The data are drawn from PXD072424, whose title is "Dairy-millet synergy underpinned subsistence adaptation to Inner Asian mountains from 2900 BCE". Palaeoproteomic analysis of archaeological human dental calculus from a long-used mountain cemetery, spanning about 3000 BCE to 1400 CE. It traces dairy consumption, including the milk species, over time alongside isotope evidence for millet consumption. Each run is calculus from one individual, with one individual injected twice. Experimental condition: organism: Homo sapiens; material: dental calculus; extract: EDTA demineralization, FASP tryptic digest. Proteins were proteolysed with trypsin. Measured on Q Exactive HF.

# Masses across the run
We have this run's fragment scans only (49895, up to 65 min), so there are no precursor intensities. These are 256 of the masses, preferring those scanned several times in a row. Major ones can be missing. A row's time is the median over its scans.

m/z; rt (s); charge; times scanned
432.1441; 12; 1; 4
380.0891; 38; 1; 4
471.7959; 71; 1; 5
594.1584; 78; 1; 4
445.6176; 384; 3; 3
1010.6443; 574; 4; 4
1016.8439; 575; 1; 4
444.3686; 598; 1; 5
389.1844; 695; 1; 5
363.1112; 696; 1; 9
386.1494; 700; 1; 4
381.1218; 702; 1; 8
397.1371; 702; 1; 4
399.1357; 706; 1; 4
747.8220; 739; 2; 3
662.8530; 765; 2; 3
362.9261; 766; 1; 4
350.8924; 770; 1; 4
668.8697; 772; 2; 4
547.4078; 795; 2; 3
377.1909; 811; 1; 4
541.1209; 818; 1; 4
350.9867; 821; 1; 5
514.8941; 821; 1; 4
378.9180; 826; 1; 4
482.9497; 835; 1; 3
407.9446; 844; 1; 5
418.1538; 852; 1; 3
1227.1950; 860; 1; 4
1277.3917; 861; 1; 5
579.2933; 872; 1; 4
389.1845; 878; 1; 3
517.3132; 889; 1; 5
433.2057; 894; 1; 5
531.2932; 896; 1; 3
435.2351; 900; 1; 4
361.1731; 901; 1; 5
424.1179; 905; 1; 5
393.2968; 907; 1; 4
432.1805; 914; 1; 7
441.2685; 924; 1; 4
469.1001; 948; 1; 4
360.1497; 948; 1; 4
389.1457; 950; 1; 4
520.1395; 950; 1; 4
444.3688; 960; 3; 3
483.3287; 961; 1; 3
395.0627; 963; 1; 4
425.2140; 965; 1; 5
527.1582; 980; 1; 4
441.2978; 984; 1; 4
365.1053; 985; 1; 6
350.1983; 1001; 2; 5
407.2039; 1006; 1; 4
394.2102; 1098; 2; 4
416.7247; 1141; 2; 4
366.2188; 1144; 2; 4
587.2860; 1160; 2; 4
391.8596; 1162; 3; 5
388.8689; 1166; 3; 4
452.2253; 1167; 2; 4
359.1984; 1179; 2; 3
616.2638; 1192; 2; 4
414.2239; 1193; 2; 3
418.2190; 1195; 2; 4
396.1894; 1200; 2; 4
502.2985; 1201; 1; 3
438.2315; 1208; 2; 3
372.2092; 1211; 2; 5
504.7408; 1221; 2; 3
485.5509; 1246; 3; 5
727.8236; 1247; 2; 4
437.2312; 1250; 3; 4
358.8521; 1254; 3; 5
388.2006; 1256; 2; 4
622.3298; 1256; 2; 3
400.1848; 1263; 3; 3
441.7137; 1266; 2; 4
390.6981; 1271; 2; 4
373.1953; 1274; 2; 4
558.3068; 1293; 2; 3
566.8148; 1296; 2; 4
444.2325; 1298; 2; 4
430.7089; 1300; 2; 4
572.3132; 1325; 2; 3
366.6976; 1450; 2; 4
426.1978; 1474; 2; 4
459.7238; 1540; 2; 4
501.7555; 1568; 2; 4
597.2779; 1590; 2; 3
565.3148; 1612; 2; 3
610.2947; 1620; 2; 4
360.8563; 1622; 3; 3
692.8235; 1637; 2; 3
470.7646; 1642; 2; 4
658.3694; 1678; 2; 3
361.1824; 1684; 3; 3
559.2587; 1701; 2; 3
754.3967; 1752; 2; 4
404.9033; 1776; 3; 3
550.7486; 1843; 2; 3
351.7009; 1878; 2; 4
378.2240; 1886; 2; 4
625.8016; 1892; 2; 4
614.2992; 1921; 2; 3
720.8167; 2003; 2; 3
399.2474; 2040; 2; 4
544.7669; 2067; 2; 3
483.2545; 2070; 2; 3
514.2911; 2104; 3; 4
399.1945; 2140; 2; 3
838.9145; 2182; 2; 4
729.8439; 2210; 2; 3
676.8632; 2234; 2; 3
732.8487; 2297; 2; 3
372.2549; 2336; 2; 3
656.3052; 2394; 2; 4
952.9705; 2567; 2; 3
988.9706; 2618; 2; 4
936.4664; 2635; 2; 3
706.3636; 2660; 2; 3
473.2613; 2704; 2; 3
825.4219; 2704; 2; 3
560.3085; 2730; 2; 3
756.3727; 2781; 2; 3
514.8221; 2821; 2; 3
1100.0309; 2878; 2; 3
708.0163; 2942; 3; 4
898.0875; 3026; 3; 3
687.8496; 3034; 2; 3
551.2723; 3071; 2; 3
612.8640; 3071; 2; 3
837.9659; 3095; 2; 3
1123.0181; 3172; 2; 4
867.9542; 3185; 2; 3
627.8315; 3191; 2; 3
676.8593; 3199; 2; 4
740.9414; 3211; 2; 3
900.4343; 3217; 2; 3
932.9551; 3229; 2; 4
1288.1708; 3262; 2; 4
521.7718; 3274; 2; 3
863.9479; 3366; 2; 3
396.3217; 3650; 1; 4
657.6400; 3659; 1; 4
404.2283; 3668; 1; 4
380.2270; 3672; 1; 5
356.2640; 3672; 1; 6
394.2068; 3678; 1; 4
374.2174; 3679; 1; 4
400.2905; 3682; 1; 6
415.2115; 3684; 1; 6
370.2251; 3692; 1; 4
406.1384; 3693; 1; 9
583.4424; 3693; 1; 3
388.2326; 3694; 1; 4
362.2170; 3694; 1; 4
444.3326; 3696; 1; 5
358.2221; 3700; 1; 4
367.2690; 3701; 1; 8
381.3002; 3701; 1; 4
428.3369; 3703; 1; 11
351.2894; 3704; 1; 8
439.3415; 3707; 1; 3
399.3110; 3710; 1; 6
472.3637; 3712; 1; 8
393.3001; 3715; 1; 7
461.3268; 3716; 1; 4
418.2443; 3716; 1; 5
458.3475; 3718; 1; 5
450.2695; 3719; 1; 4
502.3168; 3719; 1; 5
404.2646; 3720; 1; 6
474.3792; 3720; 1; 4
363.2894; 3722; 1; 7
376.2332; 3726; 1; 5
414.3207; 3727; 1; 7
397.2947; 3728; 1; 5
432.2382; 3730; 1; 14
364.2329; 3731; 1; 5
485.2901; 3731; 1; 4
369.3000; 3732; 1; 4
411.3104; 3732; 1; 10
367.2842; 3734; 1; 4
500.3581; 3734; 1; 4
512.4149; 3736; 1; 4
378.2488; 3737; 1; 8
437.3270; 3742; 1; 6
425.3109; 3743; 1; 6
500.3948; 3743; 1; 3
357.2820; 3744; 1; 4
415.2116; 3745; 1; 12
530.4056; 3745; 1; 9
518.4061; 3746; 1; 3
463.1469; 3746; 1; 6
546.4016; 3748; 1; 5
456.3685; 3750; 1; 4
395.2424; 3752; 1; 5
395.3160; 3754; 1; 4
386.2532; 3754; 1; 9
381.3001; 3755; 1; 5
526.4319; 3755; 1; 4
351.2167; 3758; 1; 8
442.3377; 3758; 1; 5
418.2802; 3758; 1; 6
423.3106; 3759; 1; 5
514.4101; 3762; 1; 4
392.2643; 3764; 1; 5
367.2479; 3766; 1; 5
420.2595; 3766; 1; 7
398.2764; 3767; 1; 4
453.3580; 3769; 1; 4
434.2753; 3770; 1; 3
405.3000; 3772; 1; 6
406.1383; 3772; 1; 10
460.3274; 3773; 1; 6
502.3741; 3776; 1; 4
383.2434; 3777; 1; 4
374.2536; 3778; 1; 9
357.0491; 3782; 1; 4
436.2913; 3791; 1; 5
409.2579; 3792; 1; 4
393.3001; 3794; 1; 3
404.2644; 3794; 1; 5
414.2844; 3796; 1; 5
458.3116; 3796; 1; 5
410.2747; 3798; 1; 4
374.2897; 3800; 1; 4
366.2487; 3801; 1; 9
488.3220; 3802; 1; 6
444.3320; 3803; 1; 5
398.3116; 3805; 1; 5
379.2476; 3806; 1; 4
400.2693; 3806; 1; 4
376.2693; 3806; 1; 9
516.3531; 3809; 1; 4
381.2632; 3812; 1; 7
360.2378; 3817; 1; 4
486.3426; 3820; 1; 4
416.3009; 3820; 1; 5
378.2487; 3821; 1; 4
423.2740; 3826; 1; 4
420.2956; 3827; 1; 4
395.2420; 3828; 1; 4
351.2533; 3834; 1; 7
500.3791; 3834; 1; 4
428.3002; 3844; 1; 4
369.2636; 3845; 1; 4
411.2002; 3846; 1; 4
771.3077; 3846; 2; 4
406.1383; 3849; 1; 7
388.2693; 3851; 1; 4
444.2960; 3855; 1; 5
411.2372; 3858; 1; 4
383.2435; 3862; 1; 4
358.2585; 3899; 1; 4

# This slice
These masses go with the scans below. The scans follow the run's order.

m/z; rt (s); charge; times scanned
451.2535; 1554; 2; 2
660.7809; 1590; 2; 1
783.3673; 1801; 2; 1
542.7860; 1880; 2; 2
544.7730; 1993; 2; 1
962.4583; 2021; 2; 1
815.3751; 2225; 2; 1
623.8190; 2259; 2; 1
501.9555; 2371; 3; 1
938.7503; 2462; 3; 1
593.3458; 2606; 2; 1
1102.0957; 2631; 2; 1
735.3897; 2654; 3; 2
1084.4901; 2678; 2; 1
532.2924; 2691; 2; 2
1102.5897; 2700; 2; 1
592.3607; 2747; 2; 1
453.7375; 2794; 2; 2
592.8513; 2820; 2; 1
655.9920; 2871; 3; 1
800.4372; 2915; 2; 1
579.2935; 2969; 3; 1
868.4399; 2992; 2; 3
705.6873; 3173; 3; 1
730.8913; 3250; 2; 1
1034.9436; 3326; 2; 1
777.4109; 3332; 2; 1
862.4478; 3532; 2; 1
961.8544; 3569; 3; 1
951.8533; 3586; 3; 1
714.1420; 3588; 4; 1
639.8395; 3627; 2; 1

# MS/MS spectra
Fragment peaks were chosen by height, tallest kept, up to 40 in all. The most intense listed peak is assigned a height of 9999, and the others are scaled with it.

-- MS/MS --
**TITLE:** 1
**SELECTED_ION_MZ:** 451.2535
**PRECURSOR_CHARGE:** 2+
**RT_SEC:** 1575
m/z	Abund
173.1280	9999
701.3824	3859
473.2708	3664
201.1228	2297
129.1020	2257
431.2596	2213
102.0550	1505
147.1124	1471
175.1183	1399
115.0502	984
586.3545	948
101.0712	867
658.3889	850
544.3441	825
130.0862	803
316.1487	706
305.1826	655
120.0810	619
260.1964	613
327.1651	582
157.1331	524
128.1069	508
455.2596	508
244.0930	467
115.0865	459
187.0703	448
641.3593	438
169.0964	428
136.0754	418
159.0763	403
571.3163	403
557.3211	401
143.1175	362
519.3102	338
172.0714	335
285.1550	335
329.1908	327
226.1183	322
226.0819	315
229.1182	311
Interpretation: TVDLPAGTK
Certainty: 0.99
Alternatives: none close
Fragment matches: 147.11 [y1 +K], 305.18 [y3 +GT], 473.27 [y5 +PA], 586.35 [y6 +L], 701.38 [y7 +D], 201.12 [b2 +TV], 316.15 [b3 +D], 129.10 [y1-H2O], 130.09 [y1-NH3], 455.26 [y5-H2O], 173.13 [a2], 159.08 [GT internal], 169.10 [PA internal], 226.12 [PAG internal], 229.12 [DL internal], 327.17 [PAGT internal]

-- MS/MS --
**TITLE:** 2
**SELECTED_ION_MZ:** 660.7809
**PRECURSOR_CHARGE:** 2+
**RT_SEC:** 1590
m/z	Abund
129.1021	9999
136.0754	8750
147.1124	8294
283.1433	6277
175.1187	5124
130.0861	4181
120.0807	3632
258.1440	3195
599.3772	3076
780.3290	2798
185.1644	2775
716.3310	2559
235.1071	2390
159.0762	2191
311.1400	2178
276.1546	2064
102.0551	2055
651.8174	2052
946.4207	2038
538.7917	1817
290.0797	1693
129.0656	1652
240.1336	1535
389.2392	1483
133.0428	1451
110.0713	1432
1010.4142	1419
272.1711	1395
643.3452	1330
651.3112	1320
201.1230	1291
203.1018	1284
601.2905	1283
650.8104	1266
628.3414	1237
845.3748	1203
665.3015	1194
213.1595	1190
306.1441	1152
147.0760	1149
Interpretation: YFTEN[+0.9840]GSGAAM[+15.9949]R
Certainty: 0.55
Alternatives: none close
Fragment matches: 175.12 [y1 +R], 665.30 [y7], 780.33 [y8 +N[+0.9840]], 1010.41 [y10 +TE], 311.14 [b2 +YF], 716.33 [y8-CH4SO], 845.37 [y9-CH4SO], 946.42 [y10-CH4SO], 283.14 [a2], 102.06 [immonium E], 120.08 [immonium F], 136.08 [immonium Y]

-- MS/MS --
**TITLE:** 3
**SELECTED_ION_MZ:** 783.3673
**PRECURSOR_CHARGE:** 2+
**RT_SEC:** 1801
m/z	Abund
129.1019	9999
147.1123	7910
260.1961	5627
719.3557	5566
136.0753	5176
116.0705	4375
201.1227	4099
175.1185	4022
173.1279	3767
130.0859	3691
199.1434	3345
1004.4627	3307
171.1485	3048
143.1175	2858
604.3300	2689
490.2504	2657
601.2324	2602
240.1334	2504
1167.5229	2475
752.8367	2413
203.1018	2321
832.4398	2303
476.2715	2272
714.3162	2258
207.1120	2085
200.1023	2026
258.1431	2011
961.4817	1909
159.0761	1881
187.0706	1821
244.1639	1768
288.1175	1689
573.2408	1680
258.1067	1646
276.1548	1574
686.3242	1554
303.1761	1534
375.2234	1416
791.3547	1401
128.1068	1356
Interpretation: VTGEAM[+15.9949]ELN[+0.9840]QSLEK
Certainty: 0.95
Alternatives: none close
Fragment matches: 147.11 [y1 +K], 276.15 [y2 +E], 476.27 [y4 +SL], 604.33 [y5 +Q], 719.36 [y6 +N[+0.9840]], 832.44 [y7 +L], 961.48 [y8 +E], 201.12 [b2 +VT], 258.14 [b3 +G], 129.10 [y1-H2O], 130.09 [y1-NH3], 240.13 [b3-H2O], 173.13 [a2], 258.11 [GEA internal], 288.12 [TGE internal]

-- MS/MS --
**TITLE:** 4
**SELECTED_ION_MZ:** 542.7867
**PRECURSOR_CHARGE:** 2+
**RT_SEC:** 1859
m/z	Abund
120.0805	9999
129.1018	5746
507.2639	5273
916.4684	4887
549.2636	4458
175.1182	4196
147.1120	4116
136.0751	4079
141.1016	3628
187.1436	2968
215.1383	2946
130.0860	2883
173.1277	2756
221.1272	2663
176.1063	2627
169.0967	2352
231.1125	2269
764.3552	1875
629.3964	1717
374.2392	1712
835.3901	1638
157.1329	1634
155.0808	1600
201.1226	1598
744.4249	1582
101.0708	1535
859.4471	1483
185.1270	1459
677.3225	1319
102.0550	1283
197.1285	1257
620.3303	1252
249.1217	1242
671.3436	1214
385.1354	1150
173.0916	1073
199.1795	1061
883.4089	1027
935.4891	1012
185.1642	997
Interpretation: APGN[+0.9840]DAAIGGLK
Certainty: 0.99
Alternatives: none close
Fragment matches: 147.11 [y1 +K], 374.24 [y4 +GGL], 629.40 [y7 +AAI], 744.42 [y8 +D], 859.45 [y9 +N[+0.9840]], 916.47 [y10 +G], 507.26 [y11++ +P], 169.10 [b2 +AP], 129.10 [y1-H2O], 130.09 [y1-NH3], 141.10 [a2], 385.14 [PGN[+0.9840]D internal]

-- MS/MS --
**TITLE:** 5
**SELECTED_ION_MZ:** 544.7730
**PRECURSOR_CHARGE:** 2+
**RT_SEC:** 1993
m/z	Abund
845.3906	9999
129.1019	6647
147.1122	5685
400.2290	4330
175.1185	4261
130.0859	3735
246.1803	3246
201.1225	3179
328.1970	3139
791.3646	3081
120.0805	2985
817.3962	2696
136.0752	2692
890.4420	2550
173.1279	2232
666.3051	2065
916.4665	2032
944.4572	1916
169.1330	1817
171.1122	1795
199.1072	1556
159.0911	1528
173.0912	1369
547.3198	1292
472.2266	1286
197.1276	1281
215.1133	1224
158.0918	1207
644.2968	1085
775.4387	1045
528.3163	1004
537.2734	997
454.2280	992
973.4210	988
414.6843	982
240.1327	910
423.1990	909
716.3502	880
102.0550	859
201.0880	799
Interpretation: TPVFEDPAGR
Certainty: 0.90
Alternatives: none close
Fragment matches: 175.12 [y1 +R], 400.23 [y4 +PAG], 644.30 [y6 +ED], 791.36 [y7 +F], 890.44 [y8 +V], 199.11 [b2 +TP], 158.09 [y1-NH3], 215.11 [y2-NH3], 171.11 [a2], 102.06 [immonium E], 120.08 [immonium F]

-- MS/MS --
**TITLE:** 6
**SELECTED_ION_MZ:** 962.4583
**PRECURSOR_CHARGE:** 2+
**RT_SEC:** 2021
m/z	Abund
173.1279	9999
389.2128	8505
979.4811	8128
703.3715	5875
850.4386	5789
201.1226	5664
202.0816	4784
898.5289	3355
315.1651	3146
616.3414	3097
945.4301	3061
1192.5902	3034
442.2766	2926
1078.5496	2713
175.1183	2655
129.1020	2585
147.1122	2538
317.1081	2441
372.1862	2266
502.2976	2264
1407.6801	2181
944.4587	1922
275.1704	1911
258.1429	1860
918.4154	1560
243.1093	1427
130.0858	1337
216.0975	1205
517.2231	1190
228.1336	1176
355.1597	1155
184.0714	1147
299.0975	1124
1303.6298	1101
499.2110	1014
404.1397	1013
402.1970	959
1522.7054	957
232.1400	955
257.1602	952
Interpretation: GSAVWCQNVKTASDCGAVK
Certainty: 0.90
Alternatives: none close
Fragment matches: 147.11 [y1 +K], 979.48 [y10], 1078.55 [y11 +V], 1192.59 [y12 +N], 216.10 [b3 +GSA], 315.17 [b4 +V], 945.43 [b9], 129.10 [y1-H2O], 130.09 [y1-NH3], 1303.63 [y13-NH3], 228.13 [GAV internal], 258.14 [SAV internal], 517.22 [VWCQ internal]

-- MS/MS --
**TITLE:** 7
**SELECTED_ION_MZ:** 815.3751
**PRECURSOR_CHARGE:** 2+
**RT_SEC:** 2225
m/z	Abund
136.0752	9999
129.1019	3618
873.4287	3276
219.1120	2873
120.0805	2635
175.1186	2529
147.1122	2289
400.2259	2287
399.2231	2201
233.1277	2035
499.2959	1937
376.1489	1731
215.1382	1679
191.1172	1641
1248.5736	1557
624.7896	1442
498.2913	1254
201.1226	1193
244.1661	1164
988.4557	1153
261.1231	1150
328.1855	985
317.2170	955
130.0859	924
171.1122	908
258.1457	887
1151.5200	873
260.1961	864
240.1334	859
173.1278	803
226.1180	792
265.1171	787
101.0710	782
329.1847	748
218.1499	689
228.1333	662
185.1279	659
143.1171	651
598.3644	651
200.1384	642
Interpretation: FAYPYDPNETTSPK
Certainty: 0.99
Alternatives: none close
Fragment matches: 147.11 [y1 +K], 244.17 [y2 +P], 873.43 [y8], 988.46 [y9 +D], 1151.52 [y10 +Y], 1248.57 [y11 +P], 624.79 [y11++], 219.11 [b2 +FA], 129.10 [y1-H2O], 130.09 [y1-NH3], 191.12 [a2], 233.13 [YP-CO internal], 261.12 [YP internal], 376.15 [PYD internal], 120.08 [immonium F], 136.08 [immonium Y]

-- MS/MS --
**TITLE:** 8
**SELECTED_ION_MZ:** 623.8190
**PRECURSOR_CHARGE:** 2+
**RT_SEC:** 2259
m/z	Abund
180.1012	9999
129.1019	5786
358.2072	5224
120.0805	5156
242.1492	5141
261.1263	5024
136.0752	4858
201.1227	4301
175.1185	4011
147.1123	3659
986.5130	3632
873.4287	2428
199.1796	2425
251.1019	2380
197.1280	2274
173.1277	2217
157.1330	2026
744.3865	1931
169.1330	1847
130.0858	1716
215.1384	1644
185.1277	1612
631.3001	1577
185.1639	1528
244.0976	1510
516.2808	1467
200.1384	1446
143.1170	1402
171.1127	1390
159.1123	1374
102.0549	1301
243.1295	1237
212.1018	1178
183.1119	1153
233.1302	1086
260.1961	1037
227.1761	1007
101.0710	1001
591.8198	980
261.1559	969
Interpretation: LM[+15.9949]IELDGTPNK
Certainty: 0.99
Alternatives: none close
Fragment matches: 147.11 [y1 +K], 261.16 [y2 +N], 358.21 [y3 +P], 516.28 [y5 +GT], 631.30 [y6 +D], 744.39 [y7 +L], 873.43 [y8 +E], 986.51 [y9 +I], 261.13 [b2 +LM[+15.9949]], 129.10 [y1-H2O], 130.09 [y1-NH3], 197.13 [b2-CH4SO], 233.13 [a2], 591.82 [precursor-CH4SO++], 102.05 [immonium E]

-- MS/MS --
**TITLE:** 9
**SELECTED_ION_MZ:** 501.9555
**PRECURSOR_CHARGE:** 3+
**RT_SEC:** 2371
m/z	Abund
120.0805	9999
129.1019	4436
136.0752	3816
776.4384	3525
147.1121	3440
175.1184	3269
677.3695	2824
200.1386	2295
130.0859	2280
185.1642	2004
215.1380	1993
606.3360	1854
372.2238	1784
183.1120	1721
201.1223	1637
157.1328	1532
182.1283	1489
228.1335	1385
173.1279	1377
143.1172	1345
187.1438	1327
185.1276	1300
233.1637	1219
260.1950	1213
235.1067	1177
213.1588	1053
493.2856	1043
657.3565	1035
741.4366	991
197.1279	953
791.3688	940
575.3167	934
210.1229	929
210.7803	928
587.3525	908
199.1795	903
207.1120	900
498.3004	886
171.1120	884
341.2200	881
Interpretation: ELVRKDLQN[+0.9840]FLK
Certainty: 0.35
Alternatives: ELVRKDLQ[+0.9840]NFLK [0.30]
The peaks do not settle the modification site.
Fragment matches for the first candidate: 147.11 [y1 +K], 260.20 [y2 +L], 498.30 [b4], 741.44 [b6 +KD], 129.10 [y1-H2O], 130.09 [y1-NH3], 215.14 [a2], 120.08 [immonium F]

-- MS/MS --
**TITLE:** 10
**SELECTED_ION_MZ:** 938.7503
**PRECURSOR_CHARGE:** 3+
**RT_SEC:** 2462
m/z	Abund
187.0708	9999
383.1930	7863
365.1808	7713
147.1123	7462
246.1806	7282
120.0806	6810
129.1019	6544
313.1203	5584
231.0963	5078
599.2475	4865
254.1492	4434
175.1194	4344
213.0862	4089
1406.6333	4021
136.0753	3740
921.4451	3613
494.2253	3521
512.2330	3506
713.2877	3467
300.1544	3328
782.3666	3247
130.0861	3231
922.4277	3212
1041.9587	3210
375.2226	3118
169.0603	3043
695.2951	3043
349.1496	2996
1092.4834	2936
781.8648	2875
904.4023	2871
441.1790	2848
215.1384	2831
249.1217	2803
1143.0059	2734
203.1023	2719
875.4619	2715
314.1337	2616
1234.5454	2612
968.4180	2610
Interpretation: EGLTETTFEEDGVATGNHEYC[+57.0215]VEVK
Certainty: 0.99
Alternatives: none close
Fragment matches: 147.11 [y1 +K], 246.18 [y2 +V], 375.22 [y3 +E], 1234.55 [y10], 1406.63 [y12 +AT], 781.86 [y14++ +GV], 968.42 [y17++ +EED], 1041.96 [y18++ +F], 1092.48 [y19++ +T], 1143.01 [y20++ +T], 187.07 [b2 +EG], 300.15 [b3 +L], 129.10 [y1-H2O], 130.09 [y1-NH3], 169.06 [b2-H2O], 383.19 [b4-H2O], 512.23 [b5-H2O], 203.10 [TT internal], 213.09 [TE-H2O internal], 215.14 [LT internal], 231.10 [TE internal], 249.12 [TF internal], 120.08 [immonium F], 136.08 [immonium Y], 782.37 [y14++ M+1]

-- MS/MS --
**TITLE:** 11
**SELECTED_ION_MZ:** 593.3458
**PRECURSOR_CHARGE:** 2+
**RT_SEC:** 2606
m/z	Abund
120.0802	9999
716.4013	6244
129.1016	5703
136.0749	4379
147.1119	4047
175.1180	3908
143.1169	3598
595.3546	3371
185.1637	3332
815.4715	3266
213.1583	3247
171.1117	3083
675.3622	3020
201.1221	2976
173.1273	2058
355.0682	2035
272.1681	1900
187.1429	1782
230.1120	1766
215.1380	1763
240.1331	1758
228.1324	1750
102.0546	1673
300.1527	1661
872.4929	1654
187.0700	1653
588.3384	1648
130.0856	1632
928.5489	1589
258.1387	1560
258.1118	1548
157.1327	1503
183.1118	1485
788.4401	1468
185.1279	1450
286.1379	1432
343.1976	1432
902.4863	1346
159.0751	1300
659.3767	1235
Interpretation: LGLNLSGAIAEK
Certainty: 0.99
Alternatives: none close
Fragment matches: 147.11 [y1 +K], 675.36 [y7], 788.44 [y8 +L], 902.49 [y9 +N], 171.11 [b2 +LG], 129.10 [y1-H2O], 130.09 [y1-NH3], 143.12 [a2], 102.05 [immonium E]

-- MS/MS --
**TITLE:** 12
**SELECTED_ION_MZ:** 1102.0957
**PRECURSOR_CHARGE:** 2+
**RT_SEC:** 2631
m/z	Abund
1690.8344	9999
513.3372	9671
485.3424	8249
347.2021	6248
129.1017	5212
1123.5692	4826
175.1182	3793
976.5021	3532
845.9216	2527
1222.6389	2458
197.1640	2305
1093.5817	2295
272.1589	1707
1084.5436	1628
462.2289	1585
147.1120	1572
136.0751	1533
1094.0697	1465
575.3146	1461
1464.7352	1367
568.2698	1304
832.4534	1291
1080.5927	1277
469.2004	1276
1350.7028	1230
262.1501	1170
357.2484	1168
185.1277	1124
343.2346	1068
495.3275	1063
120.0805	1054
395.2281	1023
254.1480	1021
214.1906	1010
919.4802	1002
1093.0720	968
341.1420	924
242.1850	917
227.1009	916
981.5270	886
Interpretation: KITGLPDNQIFGSGTVLDTAR
Certainty: 0.98
Alternatives: none close
Fragment matches: 175.12 [y1 +R], 347.20 [y3 +TA], 462.23 [y4 +D], 575.31 [y5 +L], 832.45 [y8 +GTV], 919.48 [y9 +S], 976.50 [y10 +G], 1123.57 [y11 +F], 1690.83 [y16], 845.92 [y16++], 242.19 [b2 +KI], 343.23 [b3 +T], 513.34 [b5 +GL], 1080.59 [b10], 495.33 [b5-H2O], 214.19 [a2], 485.34 [a5], 1093.07 [precursor-H2O++], 1093.58 [precursor-NH3++], 254.15 [ITG-H2O internal], 272.16 [ITG internal], 568.27 [PDNQI internal], 120.08 [immonium F]

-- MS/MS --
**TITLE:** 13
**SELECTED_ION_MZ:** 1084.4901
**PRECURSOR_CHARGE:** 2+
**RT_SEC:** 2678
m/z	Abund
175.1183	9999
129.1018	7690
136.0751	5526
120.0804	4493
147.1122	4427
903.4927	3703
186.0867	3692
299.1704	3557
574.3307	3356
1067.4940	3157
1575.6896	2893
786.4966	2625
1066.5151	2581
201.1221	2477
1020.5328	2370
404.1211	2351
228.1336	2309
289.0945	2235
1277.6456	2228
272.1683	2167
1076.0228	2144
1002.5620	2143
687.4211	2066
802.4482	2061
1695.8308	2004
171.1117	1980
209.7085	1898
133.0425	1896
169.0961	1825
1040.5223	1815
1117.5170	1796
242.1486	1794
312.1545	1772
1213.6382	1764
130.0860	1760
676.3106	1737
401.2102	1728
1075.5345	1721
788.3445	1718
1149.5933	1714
Interpretation: DVC[+57.0215]QDC[+57.0215]IQM[+15.9949]VTDIQTAVR
Certainty: 0.90
Alternatives: none close
Fragment matches: 175.12 [y1 +R], 574.33 [y5], 687.42 [y6 +I], 802.45 [y7 +D], 903.49 [y8 +T], 1002.56 [y9 +V], 1149.59 [y10 +M[+15.9949]], 1277.65 [y11 +Q], 404.12 [C[+57.0215]QD internal], 133.04 [immonium C(cam)]

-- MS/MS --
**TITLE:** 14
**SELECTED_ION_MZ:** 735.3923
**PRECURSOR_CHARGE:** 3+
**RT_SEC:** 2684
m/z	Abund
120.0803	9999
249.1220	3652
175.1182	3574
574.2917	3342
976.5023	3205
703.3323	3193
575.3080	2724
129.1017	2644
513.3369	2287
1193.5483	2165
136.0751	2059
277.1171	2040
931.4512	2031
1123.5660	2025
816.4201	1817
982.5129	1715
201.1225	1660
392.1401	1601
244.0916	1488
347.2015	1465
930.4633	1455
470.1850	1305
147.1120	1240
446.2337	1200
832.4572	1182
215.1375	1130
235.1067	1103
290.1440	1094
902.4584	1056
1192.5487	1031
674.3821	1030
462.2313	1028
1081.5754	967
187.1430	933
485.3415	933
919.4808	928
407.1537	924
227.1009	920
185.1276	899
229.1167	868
Against scan 12, the neutral mass is about 0.98 Da heavier. The peaks in common include scan 12's y1, y3, y4, y5, y8, y9, y10 and y11. Moved by the same mass: scan 12's b10 to 1081.58.
Interpretation: KITGLPDN[+0.9840]QIFGSGTVLDTAR
Certainty: 0.55
Alternatives: KITGLPDNQ[+0.9840]IFGSGTVLDTAR [0.40]
The peaks do not settle the modification site.
Fragment matches for the first candidate: 175.12 [y1 +R], 347.20 [y3 +TA], 462.23 [y4 +D], 575.31 [y5 +L], 674.38 [y6 +V], 832.46 [y8 +GT], 919.48 [y9 +S], 976.50 [y10 +G], 1123.57 [y11 +F], 931.45 [y18++], 513.34 [b5], 1081.58 [b10], 902.46 [y9-NH3], 485.34 [a5], 187.14 [IT-CO internal], 201.12 [TV internal], 215.14 [IT internal], 229.12 [LD internal], 244.09 [N[+0.9840]Q internal], 120.08 [immonium F]

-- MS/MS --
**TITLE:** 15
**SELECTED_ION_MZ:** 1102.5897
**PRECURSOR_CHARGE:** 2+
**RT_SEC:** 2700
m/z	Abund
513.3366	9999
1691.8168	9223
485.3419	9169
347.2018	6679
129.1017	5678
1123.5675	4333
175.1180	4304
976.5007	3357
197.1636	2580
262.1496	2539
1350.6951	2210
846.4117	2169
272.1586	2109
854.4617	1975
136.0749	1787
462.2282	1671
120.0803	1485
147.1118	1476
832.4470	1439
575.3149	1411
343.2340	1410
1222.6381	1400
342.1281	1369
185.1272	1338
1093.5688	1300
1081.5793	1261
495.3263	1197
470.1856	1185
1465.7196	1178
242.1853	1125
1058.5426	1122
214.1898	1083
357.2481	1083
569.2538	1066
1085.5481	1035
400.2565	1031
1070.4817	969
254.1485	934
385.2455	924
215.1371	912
Compared with scan 12, the neutral mass is about 0.99 Da heavier. Recurring here: scan 12's b5, y1, y3, y4, y5, y8, y10 and y11. Shifted by that mass, divided by the ion's charge: that scan's b10 to 1081.58, y16 to 1691.82, y16++ to 846.41.
Interpretation: KITGLPDN[+0.9840]QIFGSGTVLDTAR
Certainty: 0.65
Alternatives: KITGLPDNQ[+0.9840]IFGSGTVLDTAR [0.30]
The peaks do not settle the modification site.
Fragment matches for the first candidate: 175.12 [y1 +R], 347.20 [y3 +TA], 462.23 [y4 +D], 575.31 [y5 +L], 832.45 [y8 +GTV], 976.50 [y10 +GS], 1123.57 [y11 +F], 1691.82 [y16], 846.41 [y16++], 242.19 [b2 +KI], 343.23 [b3 +T], 400.26 [b4 +G], 513.34 [b5 +L], 1081.58 [b10], 495.33 [b5-H2O], 214.19 [a2], 485.34 [a5], 1093.57 [precursor-H2O++], 215.14 [IT internal], 254.15 [ITG-H2O internal], 272.16 [ITG internal], 385.25 [ITGL internal], 569.25 [PDN[+0.9840]QI internal], 120.08 [immonium F]

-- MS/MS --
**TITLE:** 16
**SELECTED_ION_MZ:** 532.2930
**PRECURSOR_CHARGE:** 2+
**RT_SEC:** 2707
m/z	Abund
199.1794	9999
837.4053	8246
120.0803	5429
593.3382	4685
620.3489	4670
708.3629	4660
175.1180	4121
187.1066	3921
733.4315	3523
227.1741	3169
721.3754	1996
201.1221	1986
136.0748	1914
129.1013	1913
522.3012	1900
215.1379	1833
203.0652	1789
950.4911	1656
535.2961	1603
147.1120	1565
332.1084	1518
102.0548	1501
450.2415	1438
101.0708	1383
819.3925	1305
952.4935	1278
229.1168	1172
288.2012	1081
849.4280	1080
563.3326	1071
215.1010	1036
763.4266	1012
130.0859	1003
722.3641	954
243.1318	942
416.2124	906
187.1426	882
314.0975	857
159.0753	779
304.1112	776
Interpretation: LLEN[+0.9840]ASFLR
Certainty: 0.99
Alternatives: none close
Fragment matches: 175.12 [y1 +R], 288.20 [y2 +L], 522.30 [y4 +SF], 593.34 [y5 +A], 708.36 [y6 +N[+0.9840]], 837.41 [y7 +E], 950.49 [y8 +L], 227.17 [b2 +LL], 819.39 [y7-H2O], 199.18 [a2], 159.08 [AS internal], 215.14 [LE-CO internal], 243.13 [LE internal], 102.05 [immonium E], 120.08 [immonium F]

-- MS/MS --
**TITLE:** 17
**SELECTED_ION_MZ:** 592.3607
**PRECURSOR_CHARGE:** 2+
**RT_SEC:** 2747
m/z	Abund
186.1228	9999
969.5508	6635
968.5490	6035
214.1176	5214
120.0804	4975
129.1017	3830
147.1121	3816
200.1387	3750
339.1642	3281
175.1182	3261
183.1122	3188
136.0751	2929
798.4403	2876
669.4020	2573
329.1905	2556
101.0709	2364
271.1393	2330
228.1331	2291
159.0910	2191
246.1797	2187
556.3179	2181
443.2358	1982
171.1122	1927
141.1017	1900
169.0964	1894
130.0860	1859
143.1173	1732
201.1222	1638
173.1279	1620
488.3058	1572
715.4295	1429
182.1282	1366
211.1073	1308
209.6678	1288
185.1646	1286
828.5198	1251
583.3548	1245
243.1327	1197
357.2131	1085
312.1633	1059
Interpretation: QVQLNILEVK
Certainty: 0.90
Alternatives: none close
Fragment matches: 147.11 [y1 +K], 246.18 [y2 +V], 488.31 [y4 +LE], 715.43 [y6 +NI], 828.52 [y7 +L], 228.13 [b2 +QV], 129.10 [y1-H2O], 130.09 [y1-NH3], 357.21 [y3-H2O], 211.11 [b2-NH3], 339.16 [b3-NH3], 101.07 [a1], 200.14 [a2]

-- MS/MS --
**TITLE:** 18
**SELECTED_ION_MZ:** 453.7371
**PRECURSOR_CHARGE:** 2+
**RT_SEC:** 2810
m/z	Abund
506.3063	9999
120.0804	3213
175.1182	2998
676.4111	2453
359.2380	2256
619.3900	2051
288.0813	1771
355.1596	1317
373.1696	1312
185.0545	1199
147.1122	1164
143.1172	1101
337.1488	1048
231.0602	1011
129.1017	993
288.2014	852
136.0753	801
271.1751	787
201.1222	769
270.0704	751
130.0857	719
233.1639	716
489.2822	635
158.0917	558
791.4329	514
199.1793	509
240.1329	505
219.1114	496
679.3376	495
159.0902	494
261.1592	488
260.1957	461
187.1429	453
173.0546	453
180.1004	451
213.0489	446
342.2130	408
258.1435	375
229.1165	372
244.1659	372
Interpretation: DDGIFALR
Certainty: 0.99
Alternatives: none close
Fragment matches: 175.12 [y1 +R], 288.20 [y2 +L], 359.24 [y3 +A], 506.31 [y4 +F], 619.39 [y5 +I], 676.41 [y6 +G], 791.43 [y7 +D], 231.06 [b2 +DD], 288.08 [b3 +G], 158.09 [y1-NH3], 271.18 [y2-NH3], 342.21 [y3-NH3], 489.28 [y4-NH3], 213.05 [b2-H2O], 270.07 [b3-H2O], 173.05 [DG internal], 219.11 [FA internal], 233.16 [IF-CO internal], 261.16 [IF internal], 120.08 [immonium F]

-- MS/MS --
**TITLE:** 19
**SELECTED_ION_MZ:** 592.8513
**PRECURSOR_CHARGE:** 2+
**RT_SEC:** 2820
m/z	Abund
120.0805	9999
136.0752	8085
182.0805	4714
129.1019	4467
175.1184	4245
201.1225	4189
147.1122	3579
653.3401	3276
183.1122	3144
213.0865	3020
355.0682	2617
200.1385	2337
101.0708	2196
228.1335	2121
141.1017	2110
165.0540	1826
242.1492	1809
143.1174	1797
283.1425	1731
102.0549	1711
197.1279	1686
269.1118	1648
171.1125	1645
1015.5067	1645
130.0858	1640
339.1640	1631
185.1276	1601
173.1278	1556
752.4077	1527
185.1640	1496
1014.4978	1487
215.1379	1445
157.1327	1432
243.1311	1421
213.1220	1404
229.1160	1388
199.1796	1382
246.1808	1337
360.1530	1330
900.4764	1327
Interpretation: QVQLN[+0.9840]ILEVK
Certainty: 0.15
Alternatives: TLGRGHFAVVK [0.15]; QVQLNILEVK with an M+1 precursor [0.05]; Q[+0.9840]VQLNILEVK [0.05]
Fragment matches for the first candidate: 147.11 [y1 +K], 246.18 [y2 +V], 228.13 [b2 +QV], 129.10 [y1-H2O], 130.09 [y1-NH3], 339.16 [b3-NH3], 101.07 [a1], 200.14 [a2], 102.05 [immonium E]

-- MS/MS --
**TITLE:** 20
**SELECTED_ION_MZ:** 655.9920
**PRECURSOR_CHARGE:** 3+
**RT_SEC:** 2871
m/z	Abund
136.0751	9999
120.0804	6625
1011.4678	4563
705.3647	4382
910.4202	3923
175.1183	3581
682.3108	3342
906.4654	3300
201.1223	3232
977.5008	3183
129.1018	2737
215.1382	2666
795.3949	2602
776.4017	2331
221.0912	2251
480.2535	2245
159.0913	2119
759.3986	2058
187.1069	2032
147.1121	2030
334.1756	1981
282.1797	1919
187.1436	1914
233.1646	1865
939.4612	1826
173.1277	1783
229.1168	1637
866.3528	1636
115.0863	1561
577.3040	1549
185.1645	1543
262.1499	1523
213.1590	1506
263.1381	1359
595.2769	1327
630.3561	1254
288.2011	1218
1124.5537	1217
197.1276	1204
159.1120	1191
Interpretation: IEEALGEDAVYAGASAFPR
Certainty: 0.90
Alternatives: none close
Fragment matches: 175.12 [y1 +R], 577.30 [y5], 705.36 [y7 +GA], 776.40 [y8 +A], 939.46 [y9 +Y], 215.14 [a2], 334.18 [AVY internal], 120.08 [immonium F], 136.08 [immonium Y]

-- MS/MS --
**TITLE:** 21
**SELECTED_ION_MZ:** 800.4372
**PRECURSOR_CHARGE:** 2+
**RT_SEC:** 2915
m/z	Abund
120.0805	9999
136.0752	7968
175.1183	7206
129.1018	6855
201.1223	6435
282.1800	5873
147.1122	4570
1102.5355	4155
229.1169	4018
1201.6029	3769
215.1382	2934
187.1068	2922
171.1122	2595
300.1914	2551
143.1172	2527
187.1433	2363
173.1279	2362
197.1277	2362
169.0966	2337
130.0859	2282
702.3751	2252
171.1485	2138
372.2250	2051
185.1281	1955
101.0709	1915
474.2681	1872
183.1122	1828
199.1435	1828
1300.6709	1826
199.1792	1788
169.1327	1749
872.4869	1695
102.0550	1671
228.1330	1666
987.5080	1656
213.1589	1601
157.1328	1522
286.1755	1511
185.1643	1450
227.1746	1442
Interpretation: ISVVVDDAVLDEAVR
Certainty: 0.99
Alternatives: none close
Fragment matches: 175.12 [y1 +R], 474.27 [y4 +EAV], 702.38 [y6 +LD], 872.49 [y8 +AV], 987.51 [y9 +D], 1102.54 [y10 +D], 1201.60 [y11 +V], 1300.67 [y12 +V], 201.12 [b2 +IS], 300.19 [b3 +V], 183.11 [b2-H2O], 282.18 [b3-H2O], 173.13 [a2], 286.18 [SVV internal], 102.06 [immonium E]

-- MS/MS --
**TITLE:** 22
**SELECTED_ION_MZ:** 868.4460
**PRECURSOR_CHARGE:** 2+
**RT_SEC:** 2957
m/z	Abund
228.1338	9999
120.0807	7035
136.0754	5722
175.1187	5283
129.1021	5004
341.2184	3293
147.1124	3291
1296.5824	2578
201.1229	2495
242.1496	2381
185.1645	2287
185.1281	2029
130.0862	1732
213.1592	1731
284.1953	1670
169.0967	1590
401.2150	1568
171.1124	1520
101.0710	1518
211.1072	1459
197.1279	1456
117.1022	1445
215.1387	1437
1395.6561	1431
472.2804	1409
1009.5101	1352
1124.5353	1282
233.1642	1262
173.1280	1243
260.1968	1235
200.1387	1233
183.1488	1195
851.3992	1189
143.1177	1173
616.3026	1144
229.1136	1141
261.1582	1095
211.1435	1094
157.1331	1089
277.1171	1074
Interpretation: VQLVGDDFFVTNPER
Certainty: 0.90
Alternatives: none close
Fragment matches: 175.12 [y1 +R], 401.22 [y3 +PE], 616.30 [y5 +TN], 1009.51 [y8 +FFV], 1124.54 [y9 +D], 1296.58 [y11 +GD], 1395.66 [y12 +V], 228.13 [b2 +VQ], 341.22 [b3 +L], 211.11 [b2-NH3], 200.14 [a2], 173.13 [VT-CO internal], 185.16 [LV-CO internal], 201.12 [VT internal], 213.16 [LV internal], 242.15 [QL internal], 101.07 [immonium Q], 120.08 [immonium F]

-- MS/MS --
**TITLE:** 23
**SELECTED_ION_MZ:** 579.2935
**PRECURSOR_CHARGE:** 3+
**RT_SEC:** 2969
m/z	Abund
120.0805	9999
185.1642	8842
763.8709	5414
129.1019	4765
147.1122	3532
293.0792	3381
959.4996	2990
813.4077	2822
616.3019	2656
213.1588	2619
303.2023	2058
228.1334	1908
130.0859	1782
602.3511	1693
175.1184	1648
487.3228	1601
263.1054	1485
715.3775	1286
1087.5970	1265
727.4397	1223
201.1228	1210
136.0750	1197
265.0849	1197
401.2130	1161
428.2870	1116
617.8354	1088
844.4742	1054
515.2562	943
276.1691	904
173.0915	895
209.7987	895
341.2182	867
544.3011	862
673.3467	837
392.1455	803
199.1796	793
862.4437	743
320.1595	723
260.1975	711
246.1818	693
Same neutral mass as scan 22, at another charge and at about the same time. Shared peaks include that scan's b2, b3, y1, y3 and y5.
Interpretation: VQLVGDDFFVTNPER
Certainty: 0.99
Alternatives: none close
Fragment matches: 175.12 [y1 +R], 401.21 [y3 +PE], 515.26 [y4 +N], 616.30 [y5 +T], 715.38 [y6 +V], 862.44 [y7 +F], 228.13 [b2 +VQ], 341.22 [b3 +L], 120.08 [immonium F]

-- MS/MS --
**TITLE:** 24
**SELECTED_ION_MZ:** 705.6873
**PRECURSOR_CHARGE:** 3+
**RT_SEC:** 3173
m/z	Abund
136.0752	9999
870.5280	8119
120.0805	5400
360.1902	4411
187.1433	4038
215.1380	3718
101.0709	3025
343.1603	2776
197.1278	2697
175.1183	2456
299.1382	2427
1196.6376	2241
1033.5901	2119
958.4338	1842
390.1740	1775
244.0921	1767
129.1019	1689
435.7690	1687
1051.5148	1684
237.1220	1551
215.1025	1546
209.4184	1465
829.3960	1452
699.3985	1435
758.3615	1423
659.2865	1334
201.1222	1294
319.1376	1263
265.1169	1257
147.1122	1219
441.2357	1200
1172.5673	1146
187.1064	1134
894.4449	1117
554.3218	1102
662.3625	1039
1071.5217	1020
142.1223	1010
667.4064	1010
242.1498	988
Interpretation: VN[+0.9840]QIGSLTETLEAVEM[+15.9949]AHR
Certainty: 0.95
Alternatives: none close
Fragment matches: 175.12 [y1 +R], 659.29 [y5], 758.36 [y6 +V], 829.40 [y7 +A], 958.43 [y8 +E], 1071.52 [y9 +L], 1172.57 [y10 +T], 215.10 [b2 +VN[+0.9840]], 343.16 [b3 +Q], 894.44 [y8-CH4SO], 187.11 [a2], 101.07 [immonium Q]

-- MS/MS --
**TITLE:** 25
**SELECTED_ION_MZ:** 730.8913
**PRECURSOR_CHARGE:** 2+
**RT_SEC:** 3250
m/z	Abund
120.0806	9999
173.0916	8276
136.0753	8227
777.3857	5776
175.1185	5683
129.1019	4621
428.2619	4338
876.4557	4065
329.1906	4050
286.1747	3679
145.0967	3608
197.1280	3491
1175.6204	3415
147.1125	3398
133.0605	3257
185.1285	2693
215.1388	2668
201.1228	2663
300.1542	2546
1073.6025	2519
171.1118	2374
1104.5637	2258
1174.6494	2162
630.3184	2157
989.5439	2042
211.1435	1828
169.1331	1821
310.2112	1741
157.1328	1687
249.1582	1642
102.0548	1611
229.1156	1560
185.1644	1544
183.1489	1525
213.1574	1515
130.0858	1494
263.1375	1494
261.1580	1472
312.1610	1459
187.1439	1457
Interpretation: TALADLVFSDVPGR
Certainty: 0.99
Alternatives: none close
Fragment matches: 175.12 [y1 +R], 329.19 [y3 +PG], 428.26 [y4 +V], 630.32 [y6 +SD], 777.39 [y7 +F], 876.46 [y8 +V], 989.54 [y9 +L], 1104.56 [y10 +D], 173.09 [b2 +TA], 286.17 [b3 +L], 145.10 [a2], 157.13 [AL-CO internal], 169.13 [VP-CO internal], 185.13 [AL internal], 185.16 [LV-CO internal], 197.13 [VP internal], 201.12 [DL-CO internal], 213.16 [LV internal], 229.12 [DL internal], 300.15 [LAD internal], 120.08 [immonium F]

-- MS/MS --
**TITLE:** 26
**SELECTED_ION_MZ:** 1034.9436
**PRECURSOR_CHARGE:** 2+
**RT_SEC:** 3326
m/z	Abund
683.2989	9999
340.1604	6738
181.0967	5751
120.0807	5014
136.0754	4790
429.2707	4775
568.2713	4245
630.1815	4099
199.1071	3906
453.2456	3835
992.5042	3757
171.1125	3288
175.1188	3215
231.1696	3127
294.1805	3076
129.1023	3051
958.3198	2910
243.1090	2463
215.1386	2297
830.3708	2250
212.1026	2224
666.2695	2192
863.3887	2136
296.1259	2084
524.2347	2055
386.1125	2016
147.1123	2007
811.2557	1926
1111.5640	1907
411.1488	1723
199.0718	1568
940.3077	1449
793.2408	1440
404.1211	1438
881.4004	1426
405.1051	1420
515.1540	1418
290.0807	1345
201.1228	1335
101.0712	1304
Interpretation: EGGC[+57.0215]EDYFPNQVEDPTLV
Certainty: 0.90
Alternatives: none close
Fragment matches: 231.17 [y2 +LV], 429.27 [y4 +PT], 1111.56 [y10], 404.12 [b4], 811.26 [b7 +EDY], 958.32 [b8 +F], 386.11 [b4-H2O], 515.15 [b5-H2O], 630.18 [b6-H2O], 793.24 [b7-H2O], 940.31 [b8-H2O], 340.16 [PNQ internal], 405.11 [C[+57.0215]ED internal], 568.27 [PNQVE internal], 683.30 [PNQVED internal], 101.07 [immonium Q], 120.08 [immonium F], 136.08 [immonium Y]

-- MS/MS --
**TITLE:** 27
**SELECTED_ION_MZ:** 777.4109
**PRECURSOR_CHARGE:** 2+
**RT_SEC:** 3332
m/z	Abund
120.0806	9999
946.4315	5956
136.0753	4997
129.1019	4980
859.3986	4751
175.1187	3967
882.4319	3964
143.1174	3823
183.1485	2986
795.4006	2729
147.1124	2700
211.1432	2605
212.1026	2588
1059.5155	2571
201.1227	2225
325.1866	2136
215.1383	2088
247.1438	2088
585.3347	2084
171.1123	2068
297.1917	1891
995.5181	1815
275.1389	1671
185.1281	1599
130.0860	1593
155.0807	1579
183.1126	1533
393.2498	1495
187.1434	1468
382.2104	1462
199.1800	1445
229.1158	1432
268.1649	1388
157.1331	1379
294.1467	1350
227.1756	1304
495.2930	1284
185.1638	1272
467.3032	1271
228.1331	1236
Interpretation: GIGGPLLSPSSFFM[+15.9949]K
Certainty: 0.90
Alternatives: none close
Fragment matches: 147.11 [y1 +K], 294.15 [y2 +M[+15.9949]], 859.40 [y7], 946.43 [y8 +S], 1059.52 [y9 +L], 171.11 [b2 +GI], 228.13 [b3 +G], 382.21 [b5 +GP], 495.29 [b6 +L], 129.10 [y1-H2O], 130.09 [y1-NH3], 795.40 [y7-CH4SO], 882.43 [y8-CH4SO], 995.52 [y9-CH4SO], 143.12 [a2], 212.10 [GGP internal], 268.16 [GPL internal], 325.19 [IGGP internal], 120.08 [immonium F]

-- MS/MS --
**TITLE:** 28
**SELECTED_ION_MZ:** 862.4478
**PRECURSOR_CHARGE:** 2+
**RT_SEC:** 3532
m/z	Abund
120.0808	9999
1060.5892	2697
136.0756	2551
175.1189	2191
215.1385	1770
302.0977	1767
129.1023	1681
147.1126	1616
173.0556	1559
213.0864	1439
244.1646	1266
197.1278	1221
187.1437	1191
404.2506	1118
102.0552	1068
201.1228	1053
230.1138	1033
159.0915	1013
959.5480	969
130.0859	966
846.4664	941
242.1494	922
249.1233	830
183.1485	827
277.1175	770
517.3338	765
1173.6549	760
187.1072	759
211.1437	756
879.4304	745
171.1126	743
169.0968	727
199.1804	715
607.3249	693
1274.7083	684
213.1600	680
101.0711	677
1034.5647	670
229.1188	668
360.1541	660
Interpretation: GDEFTITVEDVLGTVK with an M+1 precursor
Certainty: 0.99
Alternatives: none close
Fragment matches: 147.11 [y1 +K], 404.25 [y4 +GTV], 517.33 [y5 +L], 959.55 [y9], 1060.59 [y10 +T], 1274.71 [y12 +TI], 173.06 [b2 +GD], 302.10 [b3 +E], 129.10 [y1-H2O], 130.09 [y1-NH3], 171.11 [LG internal], 187.14 [TI-CO internal], 197.13 [TI-H2O internal], 201.12 [TV internal], 213.16 [VL internal], 215.14 [TI internal], 229.12 [VE internal], 249.12 [FT internal], 277.12 [EF internal], 102.06 [immonium E], 120.08 [immonium F]

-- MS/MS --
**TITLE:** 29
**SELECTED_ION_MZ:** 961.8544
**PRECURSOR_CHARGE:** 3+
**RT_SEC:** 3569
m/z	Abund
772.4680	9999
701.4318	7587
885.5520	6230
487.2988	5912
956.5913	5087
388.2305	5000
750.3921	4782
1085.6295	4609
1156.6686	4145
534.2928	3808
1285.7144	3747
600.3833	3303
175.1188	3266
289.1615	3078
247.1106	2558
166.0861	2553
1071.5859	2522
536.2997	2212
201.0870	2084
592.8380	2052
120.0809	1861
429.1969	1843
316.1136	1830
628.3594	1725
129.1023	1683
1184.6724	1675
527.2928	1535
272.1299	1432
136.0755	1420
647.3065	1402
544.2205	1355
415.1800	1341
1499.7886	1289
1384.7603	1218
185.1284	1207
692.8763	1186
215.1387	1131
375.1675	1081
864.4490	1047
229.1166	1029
Interpretation: VM[+15.9949]QSGKP[+15.9949]LVIVAEDVEAEALATLVVNR
Certainty: 0.65
Alternatives: none close
Fragment matches: 175.12 [y1 +R], 289.16 [y2 +N], 388.23 [y3 +V], 487.30 [y4 +V], 600.38 [y5 +L], 701.43 [y6 +T], 772.47 [y7 +A], 885.55 [y8 +L], 956.59 [y9 +A], 1085.63 [y10 +E], 1156.67 [y11 +A], 1285.71 [y12 +E], 247.11 [b2 +VM[+15.9949]], 375.17 [b3 +Q], 1184.67 [b11], 592.84 [b11++], 628.36 [b12++ +A], 1384.76 [b13 +E], 692.88 [b13++], 1499.79 [b14 +D], 750.39 [b14++], 864.45 [b16++ +VE], 185.13 [AL internal], 201.09 [AE internal], 215.14 [TL internal], 229.12 [VE internal], 316.11 [AED internal], 415.18 [VAED internal], 429.20 [VEAE internal]

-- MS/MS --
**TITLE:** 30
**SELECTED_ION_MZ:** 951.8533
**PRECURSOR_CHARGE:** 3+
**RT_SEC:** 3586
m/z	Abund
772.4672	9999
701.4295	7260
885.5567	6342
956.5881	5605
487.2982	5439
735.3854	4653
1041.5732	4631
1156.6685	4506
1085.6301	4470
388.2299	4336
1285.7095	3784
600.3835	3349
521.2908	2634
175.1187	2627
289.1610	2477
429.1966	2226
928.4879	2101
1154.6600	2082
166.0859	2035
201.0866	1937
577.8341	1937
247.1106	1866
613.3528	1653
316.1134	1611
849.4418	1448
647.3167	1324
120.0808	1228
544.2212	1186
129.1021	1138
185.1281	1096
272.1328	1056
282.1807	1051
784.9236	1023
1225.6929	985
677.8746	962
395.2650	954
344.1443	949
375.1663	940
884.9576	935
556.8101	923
Interpretation: VMQ[+0.9840]SGKPLVIVAEDVEAEALATLVVNR with an M+1 precursor
Certainty: 0.50
Alternatives: VMQSGKPLVIVAEDVEAEALATLVVNR with an M+2 precursor [0.40]
Deamidation and a 13C precursor both add about 1 Da.
Fragment matches for the first candidate: 175.12 [y1 +R], 289.16 [y2 +N], 388.23 [y3 +V], 487.30 [y4 +V], 600.38 [y5 +L], 701.43 [y6 +T], 772.47 [y7 +A], 885.56 [y8 +L], 956.59 [y9 +A], 1085.63 [y10 +E], 1156.67 [y11 +A], 1285.71 [y12 +E], 272.13 [y2-NH3], 185.13 [AL internal], 201.09 [AE internal], 316.11 [AED internal], 344.14 [EDV internal], 429.20 [VEAE internal]

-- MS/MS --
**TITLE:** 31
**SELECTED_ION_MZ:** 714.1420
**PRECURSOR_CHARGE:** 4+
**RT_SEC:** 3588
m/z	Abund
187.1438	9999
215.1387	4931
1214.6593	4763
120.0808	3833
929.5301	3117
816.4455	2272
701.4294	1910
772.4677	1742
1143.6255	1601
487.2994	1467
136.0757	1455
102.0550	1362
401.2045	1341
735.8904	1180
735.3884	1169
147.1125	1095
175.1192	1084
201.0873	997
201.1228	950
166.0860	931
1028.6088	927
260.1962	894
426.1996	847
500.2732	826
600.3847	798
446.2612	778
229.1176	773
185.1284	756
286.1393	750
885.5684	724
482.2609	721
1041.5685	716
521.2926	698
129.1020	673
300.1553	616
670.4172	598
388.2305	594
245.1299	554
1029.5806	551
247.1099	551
Interpretation: VMQ[+0.9840]SGKPLVIVAEDVEAEALATLVVNR with an M+1 precursor
Certainty: 0.50
Alternatives: VMQSGKPLVIVAEDVEAEALATLVVNR with an M+2 precursor [0.40]
Deamidation and a 13C precursor both add about 1 Da.
Fragment matches for the first candidate: 175.12 [y1 +R], 388.23 [y3 +VN], 487.30 [y4 +V], 600.38 [y5 +L], 701.43 [y6 +T], 772.47 [y7 +A], 102.06 [immonium E]

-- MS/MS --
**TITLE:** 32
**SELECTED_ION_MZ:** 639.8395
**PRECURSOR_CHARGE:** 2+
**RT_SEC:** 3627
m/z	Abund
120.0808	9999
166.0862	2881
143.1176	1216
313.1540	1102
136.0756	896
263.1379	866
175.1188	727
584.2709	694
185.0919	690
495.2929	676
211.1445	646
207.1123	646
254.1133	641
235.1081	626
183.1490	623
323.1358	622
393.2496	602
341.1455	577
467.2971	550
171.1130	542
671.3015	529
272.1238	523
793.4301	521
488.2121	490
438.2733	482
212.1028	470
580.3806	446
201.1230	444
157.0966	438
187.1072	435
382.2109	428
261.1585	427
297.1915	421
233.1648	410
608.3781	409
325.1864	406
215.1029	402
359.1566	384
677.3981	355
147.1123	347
Relative to scan 27, the neutral mass is about 275.14 Da lighter. The peaks in common include that scan's b2, b5 and b6. Shifted by that mass: that scan's y8 to 671.30 (y6 here).
Interpretation: GIGGPLLSPSSFF
Certainty: 0.99
Alternatives: none close
Fragment matches: 166.09 [y1 +F], 313.15 [y2 +F], 584.27 [y5 +PSS], 671.30 [y6 +S], 171.11 [b2 +GI], 382.21 [b5 +GGP], 495.29 [b6 +L], 608.38 [b7 +L], 677.40 [b8-H2O], 143.12 [a2], 467.30 [a6], 580.38 [a7], 157.10 [SP-CO internal], 183.15 [PL-CO internal], 185.09 [SP internal], 201.12 [LS internal], 207.11 [SF-CO internal], 211.14 [PL internal], 212.10 [GGP internal], 235.11 [SF internal], 254.11 [SPS-H2O internal], 272.12 [SPS internal], 325.19 [IGGP internal], 359.16 [SPSS internal], 120.08 [immonium F]

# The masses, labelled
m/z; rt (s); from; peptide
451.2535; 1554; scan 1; TVDLPAGTK
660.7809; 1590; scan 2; YFTEN[+0.9840]GSGAAM[+15.9949]R (uncertain)
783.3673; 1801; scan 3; VTGEAM[+15.9949]ELN[+0.9840]QSLEK
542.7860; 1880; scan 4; APGN[+0.9840]DAAIGGLK
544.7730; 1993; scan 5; TPVFEDPAGR
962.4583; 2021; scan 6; GSAVWCQNVKTASDCGAVK
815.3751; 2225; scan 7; FAYPYDPNETTSPK
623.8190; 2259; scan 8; LM[+15.9949]IELDGTPNK
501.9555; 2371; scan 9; ELVRKDLQN[+0.9840]FLK (only a guess)
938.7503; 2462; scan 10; EGLTETTFEEDGVATGNHEYC[+57.0215]VEVK
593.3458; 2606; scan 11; LGLNLSGAIAEK
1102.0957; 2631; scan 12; KITGLPDNQIFGSGTVLDTAR
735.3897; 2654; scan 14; KITGLPDN[+0.9840]QIFGSGTVLDTAR (site uncertain)
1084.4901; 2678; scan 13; DVC[+57.0215]QDC[+57.0215]IQM[+15.9949]VTDIQTAVR
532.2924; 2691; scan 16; LLEN[+0.9840]ASFLR
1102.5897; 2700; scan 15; KITGLPDN[+0.9840]QIFGSGTVLDTAR (site uncertain)
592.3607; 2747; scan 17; QVQLNILEVK
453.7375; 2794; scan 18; DDGIFALR
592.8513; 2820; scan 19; QVQLN[+0.9840]ILEVK (only a guess)
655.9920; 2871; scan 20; IEEALGEDAVYAGASAFPR
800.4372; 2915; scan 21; ISVVVDDAVLDEAVR
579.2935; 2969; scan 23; VQLVGDDFFVTNPER
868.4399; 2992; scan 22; VQLVGDDFFVTNPER
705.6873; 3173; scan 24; VN[+0.9840]QIGSLTETLEAVEM[+15.9949]AHR
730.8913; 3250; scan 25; TALADLVFSDVPGR
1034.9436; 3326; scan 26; EGGC[+57.0215]EDYFPNQVEDPTLV
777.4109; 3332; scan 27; GIGGPLLSPSSFFM[+15.9949]K
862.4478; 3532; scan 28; GDEFTITVEDVLGTVK with an M+1 precursor
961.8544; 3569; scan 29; VM[+15.9949]QSGKP[+15.9949]LVIVAEDVEAEALATLVVNR (uncertain)
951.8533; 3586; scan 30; VMQ[+0.9840]SGKPLVIVAEDVEAEALATLVVNR with an M+1 precursor (uncertain)
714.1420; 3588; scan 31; VMQ[+0.9840]SGKPLVIVAEDVEAEALATLVVNR with an M+1 precursor (uncertain)
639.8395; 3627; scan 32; GIGGPLLSPSSFF